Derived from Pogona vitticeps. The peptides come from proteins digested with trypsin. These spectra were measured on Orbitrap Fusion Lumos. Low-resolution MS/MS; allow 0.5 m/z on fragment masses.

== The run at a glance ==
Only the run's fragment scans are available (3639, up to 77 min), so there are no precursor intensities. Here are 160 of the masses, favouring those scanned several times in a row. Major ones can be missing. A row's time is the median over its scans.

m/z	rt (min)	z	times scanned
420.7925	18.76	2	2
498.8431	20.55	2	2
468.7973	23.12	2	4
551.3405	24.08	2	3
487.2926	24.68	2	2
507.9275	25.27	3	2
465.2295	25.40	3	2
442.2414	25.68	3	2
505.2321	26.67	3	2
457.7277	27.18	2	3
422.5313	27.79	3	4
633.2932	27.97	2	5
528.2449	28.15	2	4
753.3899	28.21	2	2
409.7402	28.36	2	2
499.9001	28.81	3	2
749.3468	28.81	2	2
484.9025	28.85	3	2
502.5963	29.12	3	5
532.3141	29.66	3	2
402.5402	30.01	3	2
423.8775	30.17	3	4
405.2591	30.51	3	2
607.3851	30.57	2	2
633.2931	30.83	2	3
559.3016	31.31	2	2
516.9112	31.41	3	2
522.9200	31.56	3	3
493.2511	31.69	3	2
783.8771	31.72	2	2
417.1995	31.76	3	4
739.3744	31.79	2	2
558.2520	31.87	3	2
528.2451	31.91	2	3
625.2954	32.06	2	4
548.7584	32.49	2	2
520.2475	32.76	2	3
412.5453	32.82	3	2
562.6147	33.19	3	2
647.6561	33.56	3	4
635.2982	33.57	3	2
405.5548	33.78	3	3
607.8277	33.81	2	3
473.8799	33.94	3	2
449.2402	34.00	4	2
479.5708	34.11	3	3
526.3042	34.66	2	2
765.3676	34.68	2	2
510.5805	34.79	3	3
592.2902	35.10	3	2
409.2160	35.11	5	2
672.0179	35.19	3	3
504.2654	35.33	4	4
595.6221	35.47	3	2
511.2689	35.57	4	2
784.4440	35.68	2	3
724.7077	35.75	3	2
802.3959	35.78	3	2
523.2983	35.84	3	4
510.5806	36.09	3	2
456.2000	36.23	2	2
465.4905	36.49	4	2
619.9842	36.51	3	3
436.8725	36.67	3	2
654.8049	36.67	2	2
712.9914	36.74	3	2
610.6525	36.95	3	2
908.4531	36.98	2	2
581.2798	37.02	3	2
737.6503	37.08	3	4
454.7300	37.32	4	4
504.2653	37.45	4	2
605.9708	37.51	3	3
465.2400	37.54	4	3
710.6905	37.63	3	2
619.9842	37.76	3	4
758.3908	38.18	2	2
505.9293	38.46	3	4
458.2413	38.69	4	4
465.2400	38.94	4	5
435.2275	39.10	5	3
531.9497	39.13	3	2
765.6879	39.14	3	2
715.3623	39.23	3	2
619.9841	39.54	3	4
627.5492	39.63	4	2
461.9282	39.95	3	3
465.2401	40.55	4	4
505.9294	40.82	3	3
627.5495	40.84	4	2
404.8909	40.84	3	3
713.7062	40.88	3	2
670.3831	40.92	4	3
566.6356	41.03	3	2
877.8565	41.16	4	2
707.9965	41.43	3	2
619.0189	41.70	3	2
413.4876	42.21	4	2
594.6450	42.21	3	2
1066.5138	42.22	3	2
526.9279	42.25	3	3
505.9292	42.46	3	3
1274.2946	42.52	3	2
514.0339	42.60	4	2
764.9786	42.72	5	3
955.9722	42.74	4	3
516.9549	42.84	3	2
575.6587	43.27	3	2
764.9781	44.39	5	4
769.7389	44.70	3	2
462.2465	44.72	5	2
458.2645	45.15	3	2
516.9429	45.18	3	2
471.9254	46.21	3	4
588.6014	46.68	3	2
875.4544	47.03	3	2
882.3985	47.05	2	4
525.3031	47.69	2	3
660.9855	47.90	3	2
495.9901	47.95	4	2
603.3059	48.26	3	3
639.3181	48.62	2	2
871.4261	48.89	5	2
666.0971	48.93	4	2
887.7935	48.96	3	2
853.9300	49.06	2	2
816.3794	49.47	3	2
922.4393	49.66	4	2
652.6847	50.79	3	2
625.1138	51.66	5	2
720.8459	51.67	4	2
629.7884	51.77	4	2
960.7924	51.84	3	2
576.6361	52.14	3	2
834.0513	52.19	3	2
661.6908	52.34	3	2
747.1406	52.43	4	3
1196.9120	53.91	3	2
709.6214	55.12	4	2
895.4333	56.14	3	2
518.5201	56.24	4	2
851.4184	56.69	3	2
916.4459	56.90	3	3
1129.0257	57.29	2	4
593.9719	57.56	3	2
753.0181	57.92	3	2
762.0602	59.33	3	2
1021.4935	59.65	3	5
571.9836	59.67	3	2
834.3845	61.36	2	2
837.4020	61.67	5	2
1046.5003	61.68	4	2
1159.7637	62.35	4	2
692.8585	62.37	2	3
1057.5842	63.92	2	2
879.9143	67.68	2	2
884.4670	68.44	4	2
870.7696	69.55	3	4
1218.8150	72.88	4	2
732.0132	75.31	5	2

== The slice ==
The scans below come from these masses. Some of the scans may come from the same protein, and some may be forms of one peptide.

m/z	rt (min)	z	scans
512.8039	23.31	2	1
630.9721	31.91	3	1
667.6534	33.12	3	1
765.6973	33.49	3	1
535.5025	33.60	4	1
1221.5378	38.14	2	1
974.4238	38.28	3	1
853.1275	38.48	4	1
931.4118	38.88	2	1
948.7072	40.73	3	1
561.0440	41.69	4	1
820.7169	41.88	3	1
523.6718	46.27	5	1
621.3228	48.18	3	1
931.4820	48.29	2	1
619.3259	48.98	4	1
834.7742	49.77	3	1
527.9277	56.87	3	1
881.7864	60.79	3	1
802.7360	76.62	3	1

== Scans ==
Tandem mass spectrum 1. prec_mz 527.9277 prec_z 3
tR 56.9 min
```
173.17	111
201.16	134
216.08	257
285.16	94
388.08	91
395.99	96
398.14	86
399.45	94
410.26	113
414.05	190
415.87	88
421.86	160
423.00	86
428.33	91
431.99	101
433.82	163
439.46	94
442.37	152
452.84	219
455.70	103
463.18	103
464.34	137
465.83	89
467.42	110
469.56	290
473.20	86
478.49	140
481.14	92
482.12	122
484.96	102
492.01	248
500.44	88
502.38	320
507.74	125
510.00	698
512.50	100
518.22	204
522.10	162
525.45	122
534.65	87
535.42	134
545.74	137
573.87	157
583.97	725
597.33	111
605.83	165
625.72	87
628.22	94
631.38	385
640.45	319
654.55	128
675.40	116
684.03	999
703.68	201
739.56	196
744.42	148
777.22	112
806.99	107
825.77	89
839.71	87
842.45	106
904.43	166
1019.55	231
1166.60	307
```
Peptide candidates:
#1 SQSIFDC(+57.02)LEGAAKR | near certain
Peak identities: 216.08 [b(2)], 285.16 [b(3)-H2O or y(2)-H2O], 428.33 [y(4)-NH3], 452.84 [y(8)^2], 467.42 [b(8)-H2O^2], 502.38 [y(5)], 510.00 [y(9)^2], 522.10 [precursor-H2O^3], 583.97 [y(10)^2], 631.38 [y(6)], 640.45 [b(12)^2 or y(11)^2], 684.03 [y(12)^2], 744.42 [y(7)], 904.43 [y(8)], 1019.55 [y(9)], 1166.60 [y(10)]

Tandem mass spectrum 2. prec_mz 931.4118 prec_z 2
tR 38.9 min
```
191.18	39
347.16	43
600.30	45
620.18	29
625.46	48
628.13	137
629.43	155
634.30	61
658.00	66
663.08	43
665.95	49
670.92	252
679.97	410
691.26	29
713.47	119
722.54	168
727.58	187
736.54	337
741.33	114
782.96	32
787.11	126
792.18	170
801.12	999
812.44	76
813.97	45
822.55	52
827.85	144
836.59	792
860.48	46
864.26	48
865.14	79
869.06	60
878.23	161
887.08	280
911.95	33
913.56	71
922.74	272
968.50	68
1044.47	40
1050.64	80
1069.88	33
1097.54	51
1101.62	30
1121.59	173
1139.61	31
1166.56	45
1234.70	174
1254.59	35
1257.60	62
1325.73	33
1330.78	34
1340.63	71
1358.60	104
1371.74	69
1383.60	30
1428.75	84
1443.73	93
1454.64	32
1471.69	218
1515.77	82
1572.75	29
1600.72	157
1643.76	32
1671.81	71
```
Peptide candidates:
#1 C(+57.02)GESGHLAREC(+57.02)TIEATA | near certain
Peak identities: 191.18 [y(2)], 347.16 [b(3)], 600.30 [a(6)], 628.13 [b(6)], 629.43 [b(11)^2], 670.92 [b(12)-H2O^2], 679.97 [b(12)^2], 713.47 [a(7)], 736.54 [b(13)^2], 741.33 [b(7)], 801.12 [b(14)^2], 812.44 [b(8)], 813.97 [y(15)-H2O^2], 836.59 [b(15)^2], 887.08 [b(16)^2], 922.74 [precursor-H2O^2], 968.50 [b(9)], 1050.64 [y(9)], 1097.54 [b(10)], 1121.59 [y(10)], 1234.70 [y(11)], 1257.60 [b(11)], 1340.63 [b(12)-H2O], 1358.60 [b(12)], 1371.74 [y(12)], 1428.75 [y(13)], 1443.73 [a(13)], 1454.64 [b(13)-NH3], 1471.69 [b(13)], 1515.77 [y(14)], 1572.75 [a(14)], 1600.72 [b(14)], 1643.76 [a(15)], 1671.81 [b(15)]

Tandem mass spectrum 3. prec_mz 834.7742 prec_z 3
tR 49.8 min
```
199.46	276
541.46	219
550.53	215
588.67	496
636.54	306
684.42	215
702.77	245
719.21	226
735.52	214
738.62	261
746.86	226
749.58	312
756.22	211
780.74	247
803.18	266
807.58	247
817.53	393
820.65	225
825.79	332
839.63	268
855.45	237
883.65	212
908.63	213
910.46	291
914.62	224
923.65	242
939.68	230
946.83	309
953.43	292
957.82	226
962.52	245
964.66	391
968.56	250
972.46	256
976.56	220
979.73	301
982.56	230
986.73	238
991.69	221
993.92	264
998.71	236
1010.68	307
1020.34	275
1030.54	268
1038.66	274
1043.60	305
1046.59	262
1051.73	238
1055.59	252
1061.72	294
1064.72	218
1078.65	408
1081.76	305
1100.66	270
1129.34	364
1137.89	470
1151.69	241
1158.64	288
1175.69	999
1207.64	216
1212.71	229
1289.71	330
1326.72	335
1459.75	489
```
Peptide candidates:
#1 LIGDAAKNQVAMNPNNTIFDAKR at M+1 | very likely
Peak identities: 541.46 [b(6) or b(11)^2], 588.67 [y(10)^2], 636.54 [y(5)], 746.86 [y(13)^2], 749.58 [y(6)], 817.53 [b(16)-H2O^2], 883.65 [a(9)], 964.66 [y(8)], 1010.68 [b(10)], 1055.59 [b(20)-H2O^2], 1061.72 [y(9)-NH3], 1064.72 [b(20)^2 or b(11)-NH3], 1078.65 [y(9)], 1081.76 [b(11)], 1129.34 [y(21)-H2O^2], 1137.89 [y(21)^2], 1158.64 [y(10)-NH3], 1175.69 [y(10)], 1212.71 [b(12)], 1289.71 [y(11)], 1326.72 [b(13)]

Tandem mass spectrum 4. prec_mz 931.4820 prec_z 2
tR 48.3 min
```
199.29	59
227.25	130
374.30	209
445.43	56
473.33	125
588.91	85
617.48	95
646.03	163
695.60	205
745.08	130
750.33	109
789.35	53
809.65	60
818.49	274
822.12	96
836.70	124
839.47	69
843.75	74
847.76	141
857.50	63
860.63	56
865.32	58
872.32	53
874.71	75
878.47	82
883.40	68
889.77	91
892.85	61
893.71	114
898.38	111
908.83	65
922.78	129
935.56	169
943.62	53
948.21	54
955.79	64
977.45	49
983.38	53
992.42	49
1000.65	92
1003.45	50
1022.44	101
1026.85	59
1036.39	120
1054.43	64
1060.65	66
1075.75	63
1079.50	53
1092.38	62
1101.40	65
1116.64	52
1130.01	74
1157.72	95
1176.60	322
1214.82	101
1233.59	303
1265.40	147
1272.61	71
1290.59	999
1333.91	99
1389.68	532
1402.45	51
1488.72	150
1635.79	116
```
Peptide candidates:
#1 IIFVVGGPGSGKGTQC(+57.02)ER | near certain
Peak identities: 199.29 [a(2)], 227.25 [b(2)], 374.30 [b(3)], 445.43 [a(4)], 473.33 [b(4)], 588.91 [y(11)^2], 617.48 [y(12)^2], 646.03 [y(13)^2], 695.60 [y(14)^2], 745.08 [y(15)^2], 750.33 [y(6)], 818.49 [y(16)^2], 878.47 [y(7)], 922.78 [precursor-H2O^2], 935.56 [y(8)], 1022.44 [y(9)], 1079.50 [y(10)], 1176.60 [y(11)], 1233.59 [y(12)], 1272.61 [y(13)-H2O], 1290.59 [y(13)], 1389.68 [y(14)], 1488.72 [y(15)], 1635.79 [y(16)]

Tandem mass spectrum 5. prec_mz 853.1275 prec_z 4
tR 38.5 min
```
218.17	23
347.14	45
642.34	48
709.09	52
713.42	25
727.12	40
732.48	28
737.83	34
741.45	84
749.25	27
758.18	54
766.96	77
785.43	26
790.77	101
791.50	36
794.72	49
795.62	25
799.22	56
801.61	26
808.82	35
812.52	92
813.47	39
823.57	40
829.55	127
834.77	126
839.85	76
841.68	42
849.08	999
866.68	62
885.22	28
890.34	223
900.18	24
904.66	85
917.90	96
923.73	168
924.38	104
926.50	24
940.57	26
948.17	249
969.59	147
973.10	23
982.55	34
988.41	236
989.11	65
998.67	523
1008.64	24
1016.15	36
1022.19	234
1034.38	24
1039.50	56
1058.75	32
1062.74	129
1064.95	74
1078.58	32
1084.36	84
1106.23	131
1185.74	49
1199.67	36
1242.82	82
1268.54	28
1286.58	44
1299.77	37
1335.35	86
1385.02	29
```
Peptide candidates:
#1 C(+57.02)GETGHVAINC(+57.02)SKTSEVNC(+57.02)YRC(+57.02)GESGHLAR | near certain
Peak identities: 218.17 [b(2)], 347.14 [b(3)], 642.34 [b(6)], 741.45 [b(7)], 812.52 [b(8)], 813.47 [b(8) 13C], 839.85 [y(14)^2], 904.66 [y(15)^2], 923.73 [y(24)^3], 924.38 [b(24)^3], 948.17 [y(16)^2], 969.59 [y(25)^3 or y(9)-NH3], 973.10 [b(18)^2], 988.41 [y(26)^3], 998.67 [y(17)^2], 1022.19 [y(27)^3], 1039.50 [b(10)], 1062.74 [y(18)^2], 1106.23 [y(19)^2], 1199.67 [b(11)], 1242.82 [y(21)^2], 1268.54 [b(12)-H2O], 1286.58 [b(12)], 1299.77 [y(22)^2], 1335.35 [y(23)^2]

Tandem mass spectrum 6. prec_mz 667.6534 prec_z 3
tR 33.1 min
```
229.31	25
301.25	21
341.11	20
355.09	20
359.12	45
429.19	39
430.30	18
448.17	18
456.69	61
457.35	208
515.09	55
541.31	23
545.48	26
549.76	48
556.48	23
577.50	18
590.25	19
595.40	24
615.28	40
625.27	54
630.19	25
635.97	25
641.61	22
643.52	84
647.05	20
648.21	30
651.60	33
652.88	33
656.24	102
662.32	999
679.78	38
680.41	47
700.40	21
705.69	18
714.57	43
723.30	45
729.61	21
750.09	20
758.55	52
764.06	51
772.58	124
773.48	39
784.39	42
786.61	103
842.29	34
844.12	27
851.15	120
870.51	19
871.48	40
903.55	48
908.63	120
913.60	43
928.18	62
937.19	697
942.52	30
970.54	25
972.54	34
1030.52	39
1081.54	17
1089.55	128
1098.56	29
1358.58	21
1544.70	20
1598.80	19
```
Peptide candidates:
#1 KGDENRPDGEMESVPKGR | near certain
Peak identities: 229.31 [y(4)^2], 301.25 [b(3)], 457.35 [y(4)], 545.48 [y(10)^2], 549.76 [b(10)^2], 556.48 [y(5)], 615.28 [b(11)^2], 643.52 [y(6)], 651.60 [y(12)^2], 679.78 [b(12)^2], 700.40 [b(6)], 723.30 [b(13)^2], 729.61 [y(13)^2], 772.58 [y(7)], 773.48 [y(7) 13C], 786.61 [y(14)^2], 851.15 [y(15)^2], 903.55 [y(8)], 908.63 [y(16)^2], 937.19 [y(17)^2], 1089.55 [y(10)], 1098.56 [b(10)], 1358.58 [b(12)], 1544.70 [b(14)]

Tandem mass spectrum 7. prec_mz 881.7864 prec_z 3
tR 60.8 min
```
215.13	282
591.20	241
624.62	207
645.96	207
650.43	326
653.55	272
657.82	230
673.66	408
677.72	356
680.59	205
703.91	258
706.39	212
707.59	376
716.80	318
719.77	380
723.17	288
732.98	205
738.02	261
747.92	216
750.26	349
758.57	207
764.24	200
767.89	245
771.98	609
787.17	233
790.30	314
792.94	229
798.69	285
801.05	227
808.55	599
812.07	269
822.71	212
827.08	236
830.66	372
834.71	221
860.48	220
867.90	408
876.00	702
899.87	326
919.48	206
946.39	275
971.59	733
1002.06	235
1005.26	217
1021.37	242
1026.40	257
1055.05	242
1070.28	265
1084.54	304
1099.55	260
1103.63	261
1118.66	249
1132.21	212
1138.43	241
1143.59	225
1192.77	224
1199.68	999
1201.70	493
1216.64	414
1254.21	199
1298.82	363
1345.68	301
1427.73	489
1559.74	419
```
Peptide candidates:
#1 EIFDSRGNPTVEVDLYTSKGLFR | near certain
Peak identities: 215.13 [a(2)], 673.66 [b(12)^2], 707.59 [y(6)], 723.17 [b(13)^2], 764.24 [y(13)^2], 808.55 [y(7)], 876.00 [precursor-H2O^3], 919.48 [b(8)], 971.59 [y(8)], 1026.40 [y(18)^2], 1070.28 [y(19)^2], 1084.54 [y(9)], 1099.55 [b(10)-H2O], 1118.66 [y(20)-H2O^2], 1199.68 [y(10)], 1216.64 [b(11)], 1298.82 [y(11)], 1345.68 [b(12)], 1427.73 [y(12)], 1559.74 [b(14)]

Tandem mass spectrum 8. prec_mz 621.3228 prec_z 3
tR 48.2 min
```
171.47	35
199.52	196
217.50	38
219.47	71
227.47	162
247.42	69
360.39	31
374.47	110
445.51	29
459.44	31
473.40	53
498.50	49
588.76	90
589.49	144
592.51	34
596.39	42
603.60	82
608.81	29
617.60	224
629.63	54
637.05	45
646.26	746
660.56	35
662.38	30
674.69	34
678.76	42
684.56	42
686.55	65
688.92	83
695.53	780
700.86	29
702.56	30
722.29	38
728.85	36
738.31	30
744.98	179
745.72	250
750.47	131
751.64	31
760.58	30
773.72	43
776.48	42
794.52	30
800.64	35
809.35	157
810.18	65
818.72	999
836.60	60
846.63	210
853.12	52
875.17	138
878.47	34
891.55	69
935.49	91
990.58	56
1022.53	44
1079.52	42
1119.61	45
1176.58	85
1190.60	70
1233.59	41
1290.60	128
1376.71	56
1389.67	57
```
The same neutral mass as scan 4, at another charge and at about the same time. Recurring here: that scan's y(12), y(12)^2, y(13), y(13)^2, y(14), y(14)^2, y(15)^2 and y(16)^2.
Peptide candidates:
#1 IIFVVGGPGSGKGTQC(+57.02)ER | near certain
Peak identities: 227.47 [b(2)], 374.47 [b(3)], 473.40 [b(4)], 588.76 [y(11)^2], 592.51 [y(4)], 617.60 [y(12)^2], 629.63 [b(6)], 646.26 [y(13)^2], 686.55 [b(7)], 695.53 [y(14)^2], 744.98 [y(15)^2], 750.47 [y(6)], 751.64 [y(6) 13C], 818.72 [y(16)^2], 875.17 [y(17)^2], 878.47 [y(7)], 935.49 [y(8)], 1022.53 [y(9)], 1079.52 [y(10)], 1176.58 [y(11)], 1233.59 [y(12)], 1290.60 [y(13)], 1389.67 [y(14)]

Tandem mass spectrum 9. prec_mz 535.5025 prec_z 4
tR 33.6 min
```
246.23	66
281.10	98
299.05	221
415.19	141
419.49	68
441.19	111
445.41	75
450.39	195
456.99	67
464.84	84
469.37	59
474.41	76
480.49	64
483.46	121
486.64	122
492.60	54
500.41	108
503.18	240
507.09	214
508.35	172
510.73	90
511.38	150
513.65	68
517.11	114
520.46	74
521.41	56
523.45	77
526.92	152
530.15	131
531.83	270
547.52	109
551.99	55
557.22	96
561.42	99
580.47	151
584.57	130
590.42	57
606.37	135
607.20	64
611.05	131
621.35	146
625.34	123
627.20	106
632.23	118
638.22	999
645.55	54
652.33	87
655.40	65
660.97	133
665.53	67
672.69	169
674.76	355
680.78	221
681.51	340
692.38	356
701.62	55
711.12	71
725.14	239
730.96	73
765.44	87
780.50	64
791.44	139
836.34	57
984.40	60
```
Peptide candidates:
#1 VKC(+57.02)YRC(+57.02)GETGHVAINC(+57.02)SK | near certain
Peak identities: 450.39 [b(11)^3], 464.84 [y(8)^2], 483.46 [b(12)^3], 508.35 [y(4)], 606.37 [b(10)^2], 621.35 [y(5)], 638.22 [y(16)^3], 674.76 [b(11)^2], 680.78 [y(17)^3], 692.38 [y(6)], 791.44 [y(7)]

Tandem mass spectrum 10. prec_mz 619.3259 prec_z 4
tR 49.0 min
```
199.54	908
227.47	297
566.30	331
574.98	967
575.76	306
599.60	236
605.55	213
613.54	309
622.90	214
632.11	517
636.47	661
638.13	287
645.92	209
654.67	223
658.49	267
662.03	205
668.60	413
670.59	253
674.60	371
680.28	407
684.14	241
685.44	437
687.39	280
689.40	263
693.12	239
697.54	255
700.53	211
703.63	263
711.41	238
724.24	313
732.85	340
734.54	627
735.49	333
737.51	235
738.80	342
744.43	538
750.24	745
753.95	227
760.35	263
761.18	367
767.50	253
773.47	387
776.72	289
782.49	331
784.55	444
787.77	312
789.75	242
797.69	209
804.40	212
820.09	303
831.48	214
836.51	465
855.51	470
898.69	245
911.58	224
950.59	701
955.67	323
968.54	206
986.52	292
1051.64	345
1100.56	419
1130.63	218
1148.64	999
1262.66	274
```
Peptide candidates:
#1 LIGDAAKNQVAMNPTNTVFDAKR | near certain
Peak identities: 574.98 [y(10)^2], 622.90 [y(11)-H2O^2], 632.11 [y(11)^2], 636.47 [y(5)], 693.12 [y(19)^3], 697.54 [y(12)^2], 703.63 [b(14)-H2O^2], 732.85 [y(13)^2], 735.49 [y(6)], 750.24 [y(21)^3], 753.95 [b(15)-H2O^2], 767.50 [b(22)^3], 782.49 [y(14)^2], 787.77 [y(22)^3], 820.09 [b(16)^2], 836.51 [y(7)], 911.58 [b(9)], 950.59 [y(8)], 1051.64 [y(9)], 1130.63 [y(10)-H2O], 1148.64 [y(10)], 1262.66 [y(11)]

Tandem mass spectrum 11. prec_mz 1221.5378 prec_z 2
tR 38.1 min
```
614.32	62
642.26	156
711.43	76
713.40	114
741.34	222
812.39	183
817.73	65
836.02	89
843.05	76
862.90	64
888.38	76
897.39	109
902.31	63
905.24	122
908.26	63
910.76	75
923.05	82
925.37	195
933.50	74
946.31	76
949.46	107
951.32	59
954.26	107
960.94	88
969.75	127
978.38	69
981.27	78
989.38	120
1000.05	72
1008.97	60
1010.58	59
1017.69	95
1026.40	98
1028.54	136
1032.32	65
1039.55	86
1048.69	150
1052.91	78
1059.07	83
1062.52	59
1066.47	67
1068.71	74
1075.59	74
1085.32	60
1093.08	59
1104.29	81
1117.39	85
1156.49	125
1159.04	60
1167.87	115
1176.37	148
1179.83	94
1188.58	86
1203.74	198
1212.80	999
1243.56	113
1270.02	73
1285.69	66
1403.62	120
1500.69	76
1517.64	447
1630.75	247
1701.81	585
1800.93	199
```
Compared with scan 5, this peptide measures about 967.42 Da lighter. The peaks in common include that scan's b(6), b(7), b(8) and b(10).
Peptide candidates:
#1 C(+57.02)GETGHVAINC(+57.02)SKTSEVNC(+57.02)YR | near certain
Peak identities: 614.32 [a(6)], 642.26 [b(6)], 711.43 [y(5)], 713.40 [a(7)], 741.34 [b(7)], 812.39 [b(8)], 897.39 [a(9)], 925.37 [b(9)], 969.75 [y(16)^2], 1010.58 [y(8)-H2O], 1028.54 [y(8)], 1039.55 [b(10)], 1048.69 [y(18)^2], 1156.49 [y(9)], 1212.80 [precursor-H2O^2], 1243.56 [y(10)], 1403.62 [y(11)], 1500.69 [y(12)-NH3], 1517.64 [y(12)], 1630.75 [y(13)], 1701.81 [y(14)], 1800.93 [y(15)]

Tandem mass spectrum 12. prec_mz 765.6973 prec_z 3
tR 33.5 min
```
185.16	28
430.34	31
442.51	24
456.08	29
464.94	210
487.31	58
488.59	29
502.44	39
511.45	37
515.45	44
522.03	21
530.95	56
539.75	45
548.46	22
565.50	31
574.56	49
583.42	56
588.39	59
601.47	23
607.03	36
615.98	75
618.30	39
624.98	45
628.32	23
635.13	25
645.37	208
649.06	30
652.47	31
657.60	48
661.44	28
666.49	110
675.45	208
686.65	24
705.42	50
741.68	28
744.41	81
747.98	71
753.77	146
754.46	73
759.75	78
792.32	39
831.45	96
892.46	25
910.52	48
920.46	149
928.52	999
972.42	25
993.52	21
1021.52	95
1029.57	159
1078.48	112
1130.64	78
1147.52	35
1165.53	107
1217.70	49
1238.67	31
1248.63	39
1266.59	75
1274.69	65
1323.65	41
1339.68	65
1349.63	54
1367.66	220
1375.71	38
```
Peptide candidates:
#1 SRTGSESSQTGSTTPSVGTGPTGR | near certain
Peak identities: 430.34 [y(4)], 464.94 [y(10)^2], 487.31 [y(5)], 511.45 [b(10)^2], 515.45 [y(11)^2], 539.75 [b(11)^2], 583.42 [b(12)^2], 588.39 [y(6)], 618.30 [b(6)], 628.32 [y(7)-NH3], 645.37 [y(7)], 675.45 [b(14)-H2O^2], 705.42 [b(7)], 744.41 [y(8)], 792.32 [b(8)], 831.45 [y(9)], 892.46 [a(9)], 910.52 [y(10)-H2O], 920.46 [b(9)], 928.52 [y(10)], 993.52 [a(10)], 1021.52 [b(10)], 1029.57 [y(11)], 1078.48 [b(11)], 1130.64 [y(12)], 1147.52 [b(12)-H2O], 1165.53 [b(12)], 1217.70 [y(13)], 1248.63 [b(13)-H2O], 1266.59 [b(13)], 1274.69 [y(14)], 1349.63 [b(14)-H2O], 1367.66 [b(14)], 1375.71 [y(15)]

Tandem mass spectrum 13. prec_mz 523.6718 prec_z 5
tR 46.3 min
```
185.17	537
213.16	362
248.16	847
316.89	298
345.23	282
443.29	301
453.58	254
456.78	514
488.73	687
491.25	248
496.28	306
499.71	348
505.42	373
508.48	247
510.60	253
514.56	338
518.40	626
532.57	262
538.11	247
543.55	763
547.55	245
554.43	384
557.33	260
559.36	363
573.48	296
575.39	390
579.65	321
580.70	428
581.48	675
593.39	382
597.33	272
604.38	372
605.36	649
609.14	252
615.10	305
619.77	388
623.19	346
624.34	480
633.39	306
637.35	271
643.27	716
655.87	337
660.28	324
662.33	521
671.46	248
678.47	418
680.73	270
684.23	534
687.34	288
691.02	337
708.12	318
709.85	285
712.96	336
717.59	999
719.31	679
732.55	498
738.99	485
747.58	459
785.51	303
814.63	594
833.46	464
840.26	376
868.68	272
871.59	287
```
Peptide candidates:
#1 VISC(+57.02)DGGGGALGHPKVYINLDKDTK | near certain
Peak identities: 185.17 [a(2)], 213.16 [b(2)], 248.16 [y(2)], 316.89 [b(6)^2], 345.23 [y(3)-H2O or b(7)^2], 491.25 [y(4)], 557.33 [b(5)-H2O or b(17)^3], 575.39 [b(5)], 680.73 [y(20)^3], 717.59 [y(12)^2], 719.31 [y(6)], 814.63 [y(14)^2], 833.46 [y(7)]

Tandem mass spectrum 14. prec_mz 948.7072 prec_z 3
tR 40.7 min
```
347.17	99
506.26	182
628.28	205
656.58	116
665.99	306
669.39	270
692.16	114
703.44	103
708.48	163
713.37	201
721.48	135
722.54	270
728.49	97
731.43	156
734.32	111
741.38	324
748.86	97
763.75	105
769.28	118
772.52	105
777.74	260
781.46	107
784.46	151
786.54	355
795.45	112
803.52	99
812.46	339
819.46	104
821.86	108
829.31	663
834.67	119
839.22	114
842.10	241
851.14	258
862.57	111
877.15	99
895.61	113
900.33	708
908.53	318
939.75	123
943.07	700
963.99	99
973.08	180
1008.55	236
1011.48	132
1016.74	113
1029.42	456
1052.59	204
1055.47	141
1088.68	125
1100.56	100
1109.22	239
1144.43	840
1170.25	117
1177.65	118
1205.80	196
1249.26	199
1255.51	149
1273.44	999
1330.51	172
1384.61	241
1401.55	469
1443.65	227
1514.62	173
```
Peptide candidates:
#1 C(+57.02)GESGHLAKDC(+57.02)DLQEDEAC(+57.02)YNC(+57.02)GR | near certain
Peak identities: 347.17 [b(3)], 506.26 [y(4)], 628.28 [b(6)], 665.99 [b(12)^2], 669.39 [y(5)], 713.37 [a(7) or b(13)-H2O^2], 722.54 [b(13)^2], 741.38 [b(7)], 748.86 [y(12)-H2O^2], 786.54 [b(14)^2], 812.46 [b(8)], 829.31 [y(6)], 842.10 [b(15)-H2O^2], 851.14 [b(15)^2], 895.61 [y(14)^2 or y(23)^3], 900.33 [y(7)], 908.53 [b(16)^2], 943.07 [precursor-H2O^3], 963.99 [b(17)-H2O^2], 973.08 [b(17)^2], 1008.55 [b(18)^2], 1029.42 [y(8)], 1052.59 [y(17)^2], 1055.47 [b(10)], 1088.68 [b(19)^2], 1109.22 [y(18)^2], 1144.43 [y(9)], 1170.25 [b(20)^2], 1177.65 [y(19)^2], 1255.51 [y(10)-H2O], 1273.44 [y(10)], 1330.51 [b(12)], 1401.55 [y(11)], 1443.65 [b(13)], 1514.62 [y(12)]

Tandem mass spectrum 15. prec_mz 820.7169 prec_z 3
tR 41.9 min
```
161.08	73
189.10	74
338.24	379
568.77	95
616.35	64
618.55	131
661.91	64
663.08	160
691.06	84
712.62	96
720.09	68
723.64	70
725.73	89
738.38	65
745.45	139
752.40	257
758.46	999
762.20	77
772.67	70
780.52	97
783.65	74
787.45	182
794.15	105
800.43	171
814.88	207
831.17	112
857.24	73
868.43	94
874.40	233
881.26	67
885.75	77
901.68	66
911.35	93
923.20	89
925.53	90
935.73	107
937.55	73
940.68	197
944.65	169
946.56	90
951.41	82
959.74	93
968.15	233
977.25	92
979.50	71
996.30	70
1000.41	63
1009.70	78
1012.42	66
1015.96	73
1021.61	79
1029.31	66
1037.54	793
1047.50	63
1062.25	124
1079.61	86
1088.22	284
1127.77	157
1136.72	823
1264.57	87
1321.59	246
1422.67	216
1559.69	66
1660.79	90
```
Peptide candidates:
#1 TSPTGEKVTHTGQVYEEYDYR | near certain
Peak identities: 161.08 [a(2)], 189.10 [b(2)], 338.24 [y(2)], 568.77 [y(8)^2], 616.35 [y(4)], 663.08 [b(13)^2], 712.62 [b(14)^2], 725.73 [y(18)^3], 745.45 [y(5)], 758.46 [y(19)^3], 780.52 [y(12)^2], 787.45 [y(20)^3], 794.15 [b(15)^2], 800.43 [b(8)], 814.88 [precursor-H2O^3], 831.17 [y(13)^2], 874.40 [y(6)], 901.68 [b(9)], 923.20 [b(17)^2], 935.73 [y(15)-H2O^2], 944.65 [y(15)^2], 1021.61 [b(10)-NH3], 1037.54 [y(7) or y(17)^2], 1062.25 [b(19)^2], 1088.22 [y(18)^2], 1127.77 [y(19)-H2O^2], 1136.72 [y(19)^2], 1264.57 [y(9)], 1321.59 [y(10)], 1422.67 [y(11)], 1559.69 [y(12)], 1660.79 [y(13)]

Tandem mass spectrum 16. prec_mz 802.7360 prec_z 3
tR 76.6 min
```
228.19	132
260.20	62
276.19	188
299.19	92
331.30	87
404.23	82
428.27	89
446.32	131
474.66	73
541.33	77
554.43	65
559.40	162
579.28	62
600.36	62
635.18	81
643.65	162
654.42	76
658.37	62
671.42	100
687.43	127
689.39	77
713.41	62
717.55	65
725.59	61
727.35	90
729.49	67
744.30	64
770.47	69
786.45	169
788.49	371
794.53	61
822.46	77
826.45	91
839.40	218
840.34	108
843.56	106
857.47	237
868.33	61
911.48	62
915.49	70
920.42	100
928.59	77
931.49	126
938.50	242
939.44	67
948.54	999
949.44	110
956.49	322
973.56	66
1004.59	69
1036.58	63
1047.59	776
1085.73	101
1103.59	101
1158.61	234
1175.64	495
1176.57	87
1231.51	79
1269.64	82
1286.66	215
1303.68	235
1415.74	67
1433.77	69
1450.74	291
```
Peptide candidates:
#1 INAEGSVDAVFQQVC(+57.02)TQLDALK | near certain
Peak identities: 228.19 [b(2)], 260.20 [y(2)], 299.19 [b(3)], 331.30 [y(3)], 428.27 [b(4)], 446.32 [y(4)], 541.33 [y(5)-H2O], 554.43 [b(6)-H2O], 559.40 [y(5)], 654.42 [b(7)-NH3], 671.42 [b(7)], 687.43 [y(6)], 770.47 [y(7)-H2O], 786.45 [b(8)], 788.49 [y(7)], 839.40 [b(9)-H2O], 840.34 [b(9)-H2O 13C], 857.47 [b(9)], 915.49 [b(17)-H2O^2], 928.59 [a(10)], 931.49 [y(8)-NH3], 938.50 [b(10)-H2O], 948.54 [y(8)], 949.44 [y(8) 13C], 956.49 [b(10)], 1047.59 [y(9)], 1103.59 [b(11)], 1158.61 [y(10)-NH3], 1175.64 [y(10)], 1176.57 [y(10) 13C], 1231.51 [b(12)], 1286.66 [y(11)-NH3], 1303.68 [y(11)], 1433.77 [y(12)-NH3], 1450.74 [y(12)]

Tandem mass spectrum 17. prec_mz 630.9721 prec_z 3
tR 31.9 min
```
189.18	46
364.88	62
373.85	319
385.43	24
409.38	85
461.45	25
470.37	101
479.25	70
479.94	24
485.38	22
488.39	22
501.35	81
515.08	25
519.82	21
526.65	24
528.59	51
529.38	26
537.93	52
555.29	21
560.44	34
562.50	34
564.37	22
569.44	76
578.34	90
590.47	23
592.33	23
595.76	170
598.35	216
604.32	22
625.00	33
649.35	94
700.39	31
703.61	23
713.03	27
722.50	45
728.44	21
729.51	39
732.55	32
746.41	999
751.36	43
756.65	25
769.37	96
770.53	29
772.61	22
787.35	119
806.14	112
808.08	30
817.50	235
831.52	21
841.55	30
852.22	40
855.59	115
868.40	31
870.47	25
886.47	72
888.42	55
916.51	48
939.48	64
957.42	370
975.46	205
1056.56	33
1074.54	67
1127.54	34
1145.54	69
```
Peptide candidates:
#1 STPKEEDTSVAPATQSSR | very likely
Peak identities: 189.18 [b(2)], 373.85 [y(7)^2], 409.38 [y(8)^2], 488.39 [b(9)^2], 537.93 [b(10)^2], 578.34 [y(5)], 649.35 [y(6)], 728.44 [y(7)-H2O], 746.41 [y(7)], 769.37 [b(7)-H2O], 770.53 [b(7)-H2O 13C], 787.35 [b(7)], 817.50 [y(8)], 870.47 [b(8)-H2O], 888.42 [b(8)], 916.51 [y(9)], 957.42 [b(9)-H2O], 975.46 [b(9)], 1074.54 [b(10)], 1127.54 [b(11)-H2O], 1145.54 [b(11)]

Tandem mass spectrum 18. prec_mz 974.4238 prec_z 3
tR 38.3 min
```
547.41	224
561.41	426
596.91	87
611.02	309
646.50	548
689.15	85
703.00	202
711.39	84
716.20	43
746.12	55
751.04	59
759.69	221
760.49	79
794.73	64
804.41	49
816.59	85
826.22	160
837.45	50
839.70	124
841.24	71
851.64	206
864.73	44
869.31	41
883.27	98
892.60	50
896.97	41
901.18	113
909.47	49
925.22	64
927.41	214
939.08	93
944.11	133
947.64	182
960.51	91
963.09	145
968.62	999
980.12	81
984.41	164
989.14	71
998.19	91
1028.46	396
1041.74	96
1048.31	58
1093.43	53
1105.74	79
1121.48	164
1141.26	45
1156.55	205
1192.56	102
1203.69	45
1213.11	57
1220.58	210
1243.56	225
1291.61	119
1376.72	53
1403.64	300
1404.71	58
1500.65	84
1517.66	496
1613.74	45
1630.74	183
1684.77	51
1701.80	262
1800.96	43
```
Against scan 11, this peptide measures about 479.19 Da heavier. The peaks in common include scan 11's y(8), y(9), y(10), y(11), y(12), y(13), y(14) and y(15). Moved by the same mass: scan 11's b(6) to 1121.48 (b(9) here), b(7) to 1220.58 (b(10) here), b(8) to 1291.61 (b(11) here).
Peptide candidates:
#1 C(+57.02)YRC(+57.02)GETGHVAINC(+57.02)SKTSEVNC(+57.02)YR | near certain
Peak identities: 561.41 [b(9)^2], 611.02 [b(10)^2], 646.50 [b(11)^2], 703.00 [b(12)^2], 711.39 [y(5)], 759.69 [y(12)^2 or b(13)^2], 826.22 [b(6)], 839.70 [b(14)^2], 851.64 [y(14)^2], 883.27 [b(15)^2], 901.18 [y(15)^2], 927.41 [y(7) or b(7)], 947.64 [b(16)^2], 960.51 [y(16)-H2O^2], 968.62 [precursor-H2O^3], 984.41 [b(8)], 998.19 [y(17)^2 or b(17)^2], 1028.46 [y(8)], 1041.74 [b(18)^2], 1093.43 [a(9)], 1121.48 [b(9)], 1156.55 [y(9)], 1192.56 [a(10)], 1203.69 [b(21)-H2O^2], 1220.58 [b(10)], 1243.56 [y(10)], 1291.61 [b(11)], 1403.64 [y(11)], 1500.65 [b(13)-H2O or y(12)-NH3], 1517.66 [y(12)], 1613.74 [y(13)-NH3], 1630.74 [y(13)], 1684.77 [y(14)-NH3], 1701.80 [y(14)], 1800.96 [y(15)]

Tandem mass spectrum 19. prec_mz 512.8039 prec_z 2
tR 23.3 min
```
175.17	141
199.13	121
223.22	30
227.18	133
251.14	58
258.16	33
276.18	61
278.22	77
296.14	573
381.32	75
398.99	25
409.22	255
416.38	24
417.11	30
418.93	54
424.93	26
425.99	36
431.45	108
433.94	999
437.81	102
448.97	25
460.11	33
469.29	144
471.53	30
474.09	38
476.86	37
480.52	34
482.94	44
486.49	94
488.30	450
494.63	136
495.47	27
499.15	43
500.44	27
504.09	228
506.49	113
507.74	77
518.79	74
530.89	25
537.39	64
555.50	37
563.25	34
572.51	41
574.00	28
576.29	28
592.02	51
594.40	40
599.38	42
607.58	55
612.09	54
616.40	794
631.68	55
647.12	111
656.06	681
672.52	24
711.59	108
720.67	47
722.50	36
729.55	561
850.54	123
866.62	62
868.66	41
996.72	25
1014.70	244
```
Peptide candidates:
#1 ASHLRTLAR | very likely
Peak identities: 175.17 [y(1)], 278.22 [b(3)-H2O], 296.14 [b(3)], 409.22 [b(4)], 433.94 [y(7)^2], 504.09 [precursor-H2O^2], 537.39 [a(5)], 599.38 [y(5)-NH3], 616.40 [y(5)], 711.59 [y(6)-H2O], 729.55 [y(6)], 850.54 [b(8)], 866.62 [y(7)]

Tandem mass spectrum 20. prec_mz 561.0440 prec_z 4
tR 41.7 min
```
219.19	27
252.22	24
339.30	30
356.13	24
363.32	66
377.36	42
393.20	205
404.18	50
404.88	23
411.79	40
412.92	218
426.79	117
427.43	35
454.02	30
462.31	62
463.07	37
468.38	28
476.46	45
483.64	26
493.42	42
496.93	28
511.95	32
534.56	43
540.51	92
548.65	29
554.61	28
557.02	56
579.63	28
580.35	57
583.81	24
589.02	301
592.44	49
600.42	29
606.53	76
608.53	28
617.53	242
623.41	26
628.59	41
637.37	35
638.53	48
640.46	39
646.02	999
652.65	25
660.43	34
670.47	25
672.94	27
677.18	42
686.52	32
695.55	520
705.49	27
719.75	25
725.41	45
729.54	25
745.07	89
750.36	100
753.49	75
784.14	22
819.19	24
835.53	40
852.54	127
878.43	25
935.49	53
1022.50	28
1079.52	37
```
Against scan 4, the neutral mass is about 379.20 Da heavier. Shared peaks include scan 4's y(8), y(9), y(10), y(11)^2, y(12)^2, y(13)^2, y(14)^2 and y(15)^2. Moved by the same mass: scan 4's b(2) to 606.53 (b(5) here), b(3) to 753.49 (b(6) here), b(4) to 852.54 (b(7) here).
Peptide candidates:
#1 NHKIIFVVGGPGSGKGTQC(+57.02)ER | near certain
Peak identities: 252.22 [b(2)], 393.20 [y(11)^3], 426.79 [b(7)^2], 493.42 [b(4)], 540.51 [y(10)^2], 589.02 [y(11)^2], 592.44 [y(4)], 606.53 [b(5)], 617.53 [y(12)^2], 646.02 [y(13)^2], 695.55 [y(14)^2], 745.07 [y(15)^2], 750.36 [y(6)], 753.49 [b(6)], 835.53 [b(7)-NH3], 852.54 [b(7)], 878.43 [y(7)], 935.49 [y(8)], 1022.50 [y(9)], 1079.52 [y(10)]

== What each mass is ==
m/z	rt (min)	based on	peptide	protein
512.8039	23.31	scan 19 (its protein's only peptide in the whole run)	ASHLRTLAR	Uncharacterized protein isoform X1 (A0ABM5GM39) (rests on one peptide)
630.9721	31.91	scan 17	STPKEEDTSVAPATQSSR	EIF4B
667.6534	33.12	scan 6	KGDENRPDGEMESVPKGR	EIF4B
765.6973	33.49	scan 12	SRTGSESSQTGSTTPSVGTGPTGR	EIF4B
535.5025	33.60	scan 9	VKC(+57.02)YRC(+57.02)GETGHVAINC(+57.02)SK	CNBP
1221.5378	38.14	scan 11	C(+57.02)GETGHVAINC(+57.02)SKTSEVNC(+57.02)YR	CNBP
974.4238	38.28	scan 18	C(+57.02)YRC(+57.02)GETGHVAINC(+57.02)SKTSEVNC(+57.02)YR	CNBP
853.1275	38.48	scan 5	C(+57.02)GETGHVAINC(+57.02)SKTSEVNC(+57.02)YRC(+57.02)GESGHLAR	CNBP
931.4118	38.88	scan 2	C(+57.02)GESGHLAREC(+57.02)TIEATA	CNBP
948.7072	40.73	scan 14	C(+57.02)GESGHLAKDC(+57.02)DLQEDEAC(+57.02)YNC(+57.02)GR	CNBP
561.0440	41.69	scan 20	NHKIIFVVGGPGSGKGTQC(+57.02)ER	AK1
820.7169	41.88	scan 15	TSPTGEKVTHTGQVYEEYDYR	NDUFS6
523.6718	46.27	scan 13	VISC(+57.02)DGGGGALGHPKVYINLDKDTK	NDUFS6
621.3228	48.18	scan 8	IIFVVGGPGSGKGTQC(+57.02)ER	AK1
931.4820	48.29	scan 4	IIFVVGGPGSGKGTQC(+57.02)ER	AK1
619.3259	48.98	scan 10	LIGDAAKNQVAMNPTNTVFDAKR	Heat shock cognate 71 kDa protein-like (A0A6J0VCT5)
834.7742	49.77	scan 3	LIGDAAKNQVAMNPNNTIFDAKR at M+1	a variant or close relative of Heat shock cognate 71 kDa protein-like (A0A6J0VCT5)
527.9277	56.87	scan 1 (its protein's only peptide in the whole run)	SQSIFDC(+57.02)LEGAAKR	TSSC4 (rests on one peptide)
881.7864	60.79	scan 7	EIFDSRGNPTVEVDLYTSKGLFR	phosphopyruvate hydratase (A0A6J0SSP7)
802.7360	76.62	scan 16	INAEGSVDAVFQQVC(+57.02)TQLDALK	AK1

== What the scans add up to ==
- Scans 2, 5, 9, 11, 14 and 18: 6 peptides of CCHC-type zinc finger nucleic acid binding protein (CNBP, A0A6J0UBS2). These scans cover residues 50-73 and 129-171 of its 171 residues.
- Scans 3 and 10: 2 peptides of Heat shock cognate 71 kDa protein-like (LOC110089618, A0A6J0VCT5) or of its close relatives.
- Scans 4, 8, 16 and 20: 3 peptides of Adenylate kinase isoenzyme 1 (AK1, A0A6J0TPN0). These scans cover residues 8-28 and 174-195 of its 195 residues.
- Scans 6, 12 and 17: 3 peptides of Eukaryotic translation initiation factor 4B (EIF4B, A0A6J0SHE3). These scans cover residues 338-355, 417-440 and 536-553 of its 624 residues.
- Scans 13 and 15: 2 peptides of NADH dehydrogenase [ubiquinone] iron-sulfur protein 6, mitochondrial (NDUFS6, A0A6J0TWA4). These scans cover residues 40-60 and 92-116 of its 133 residues.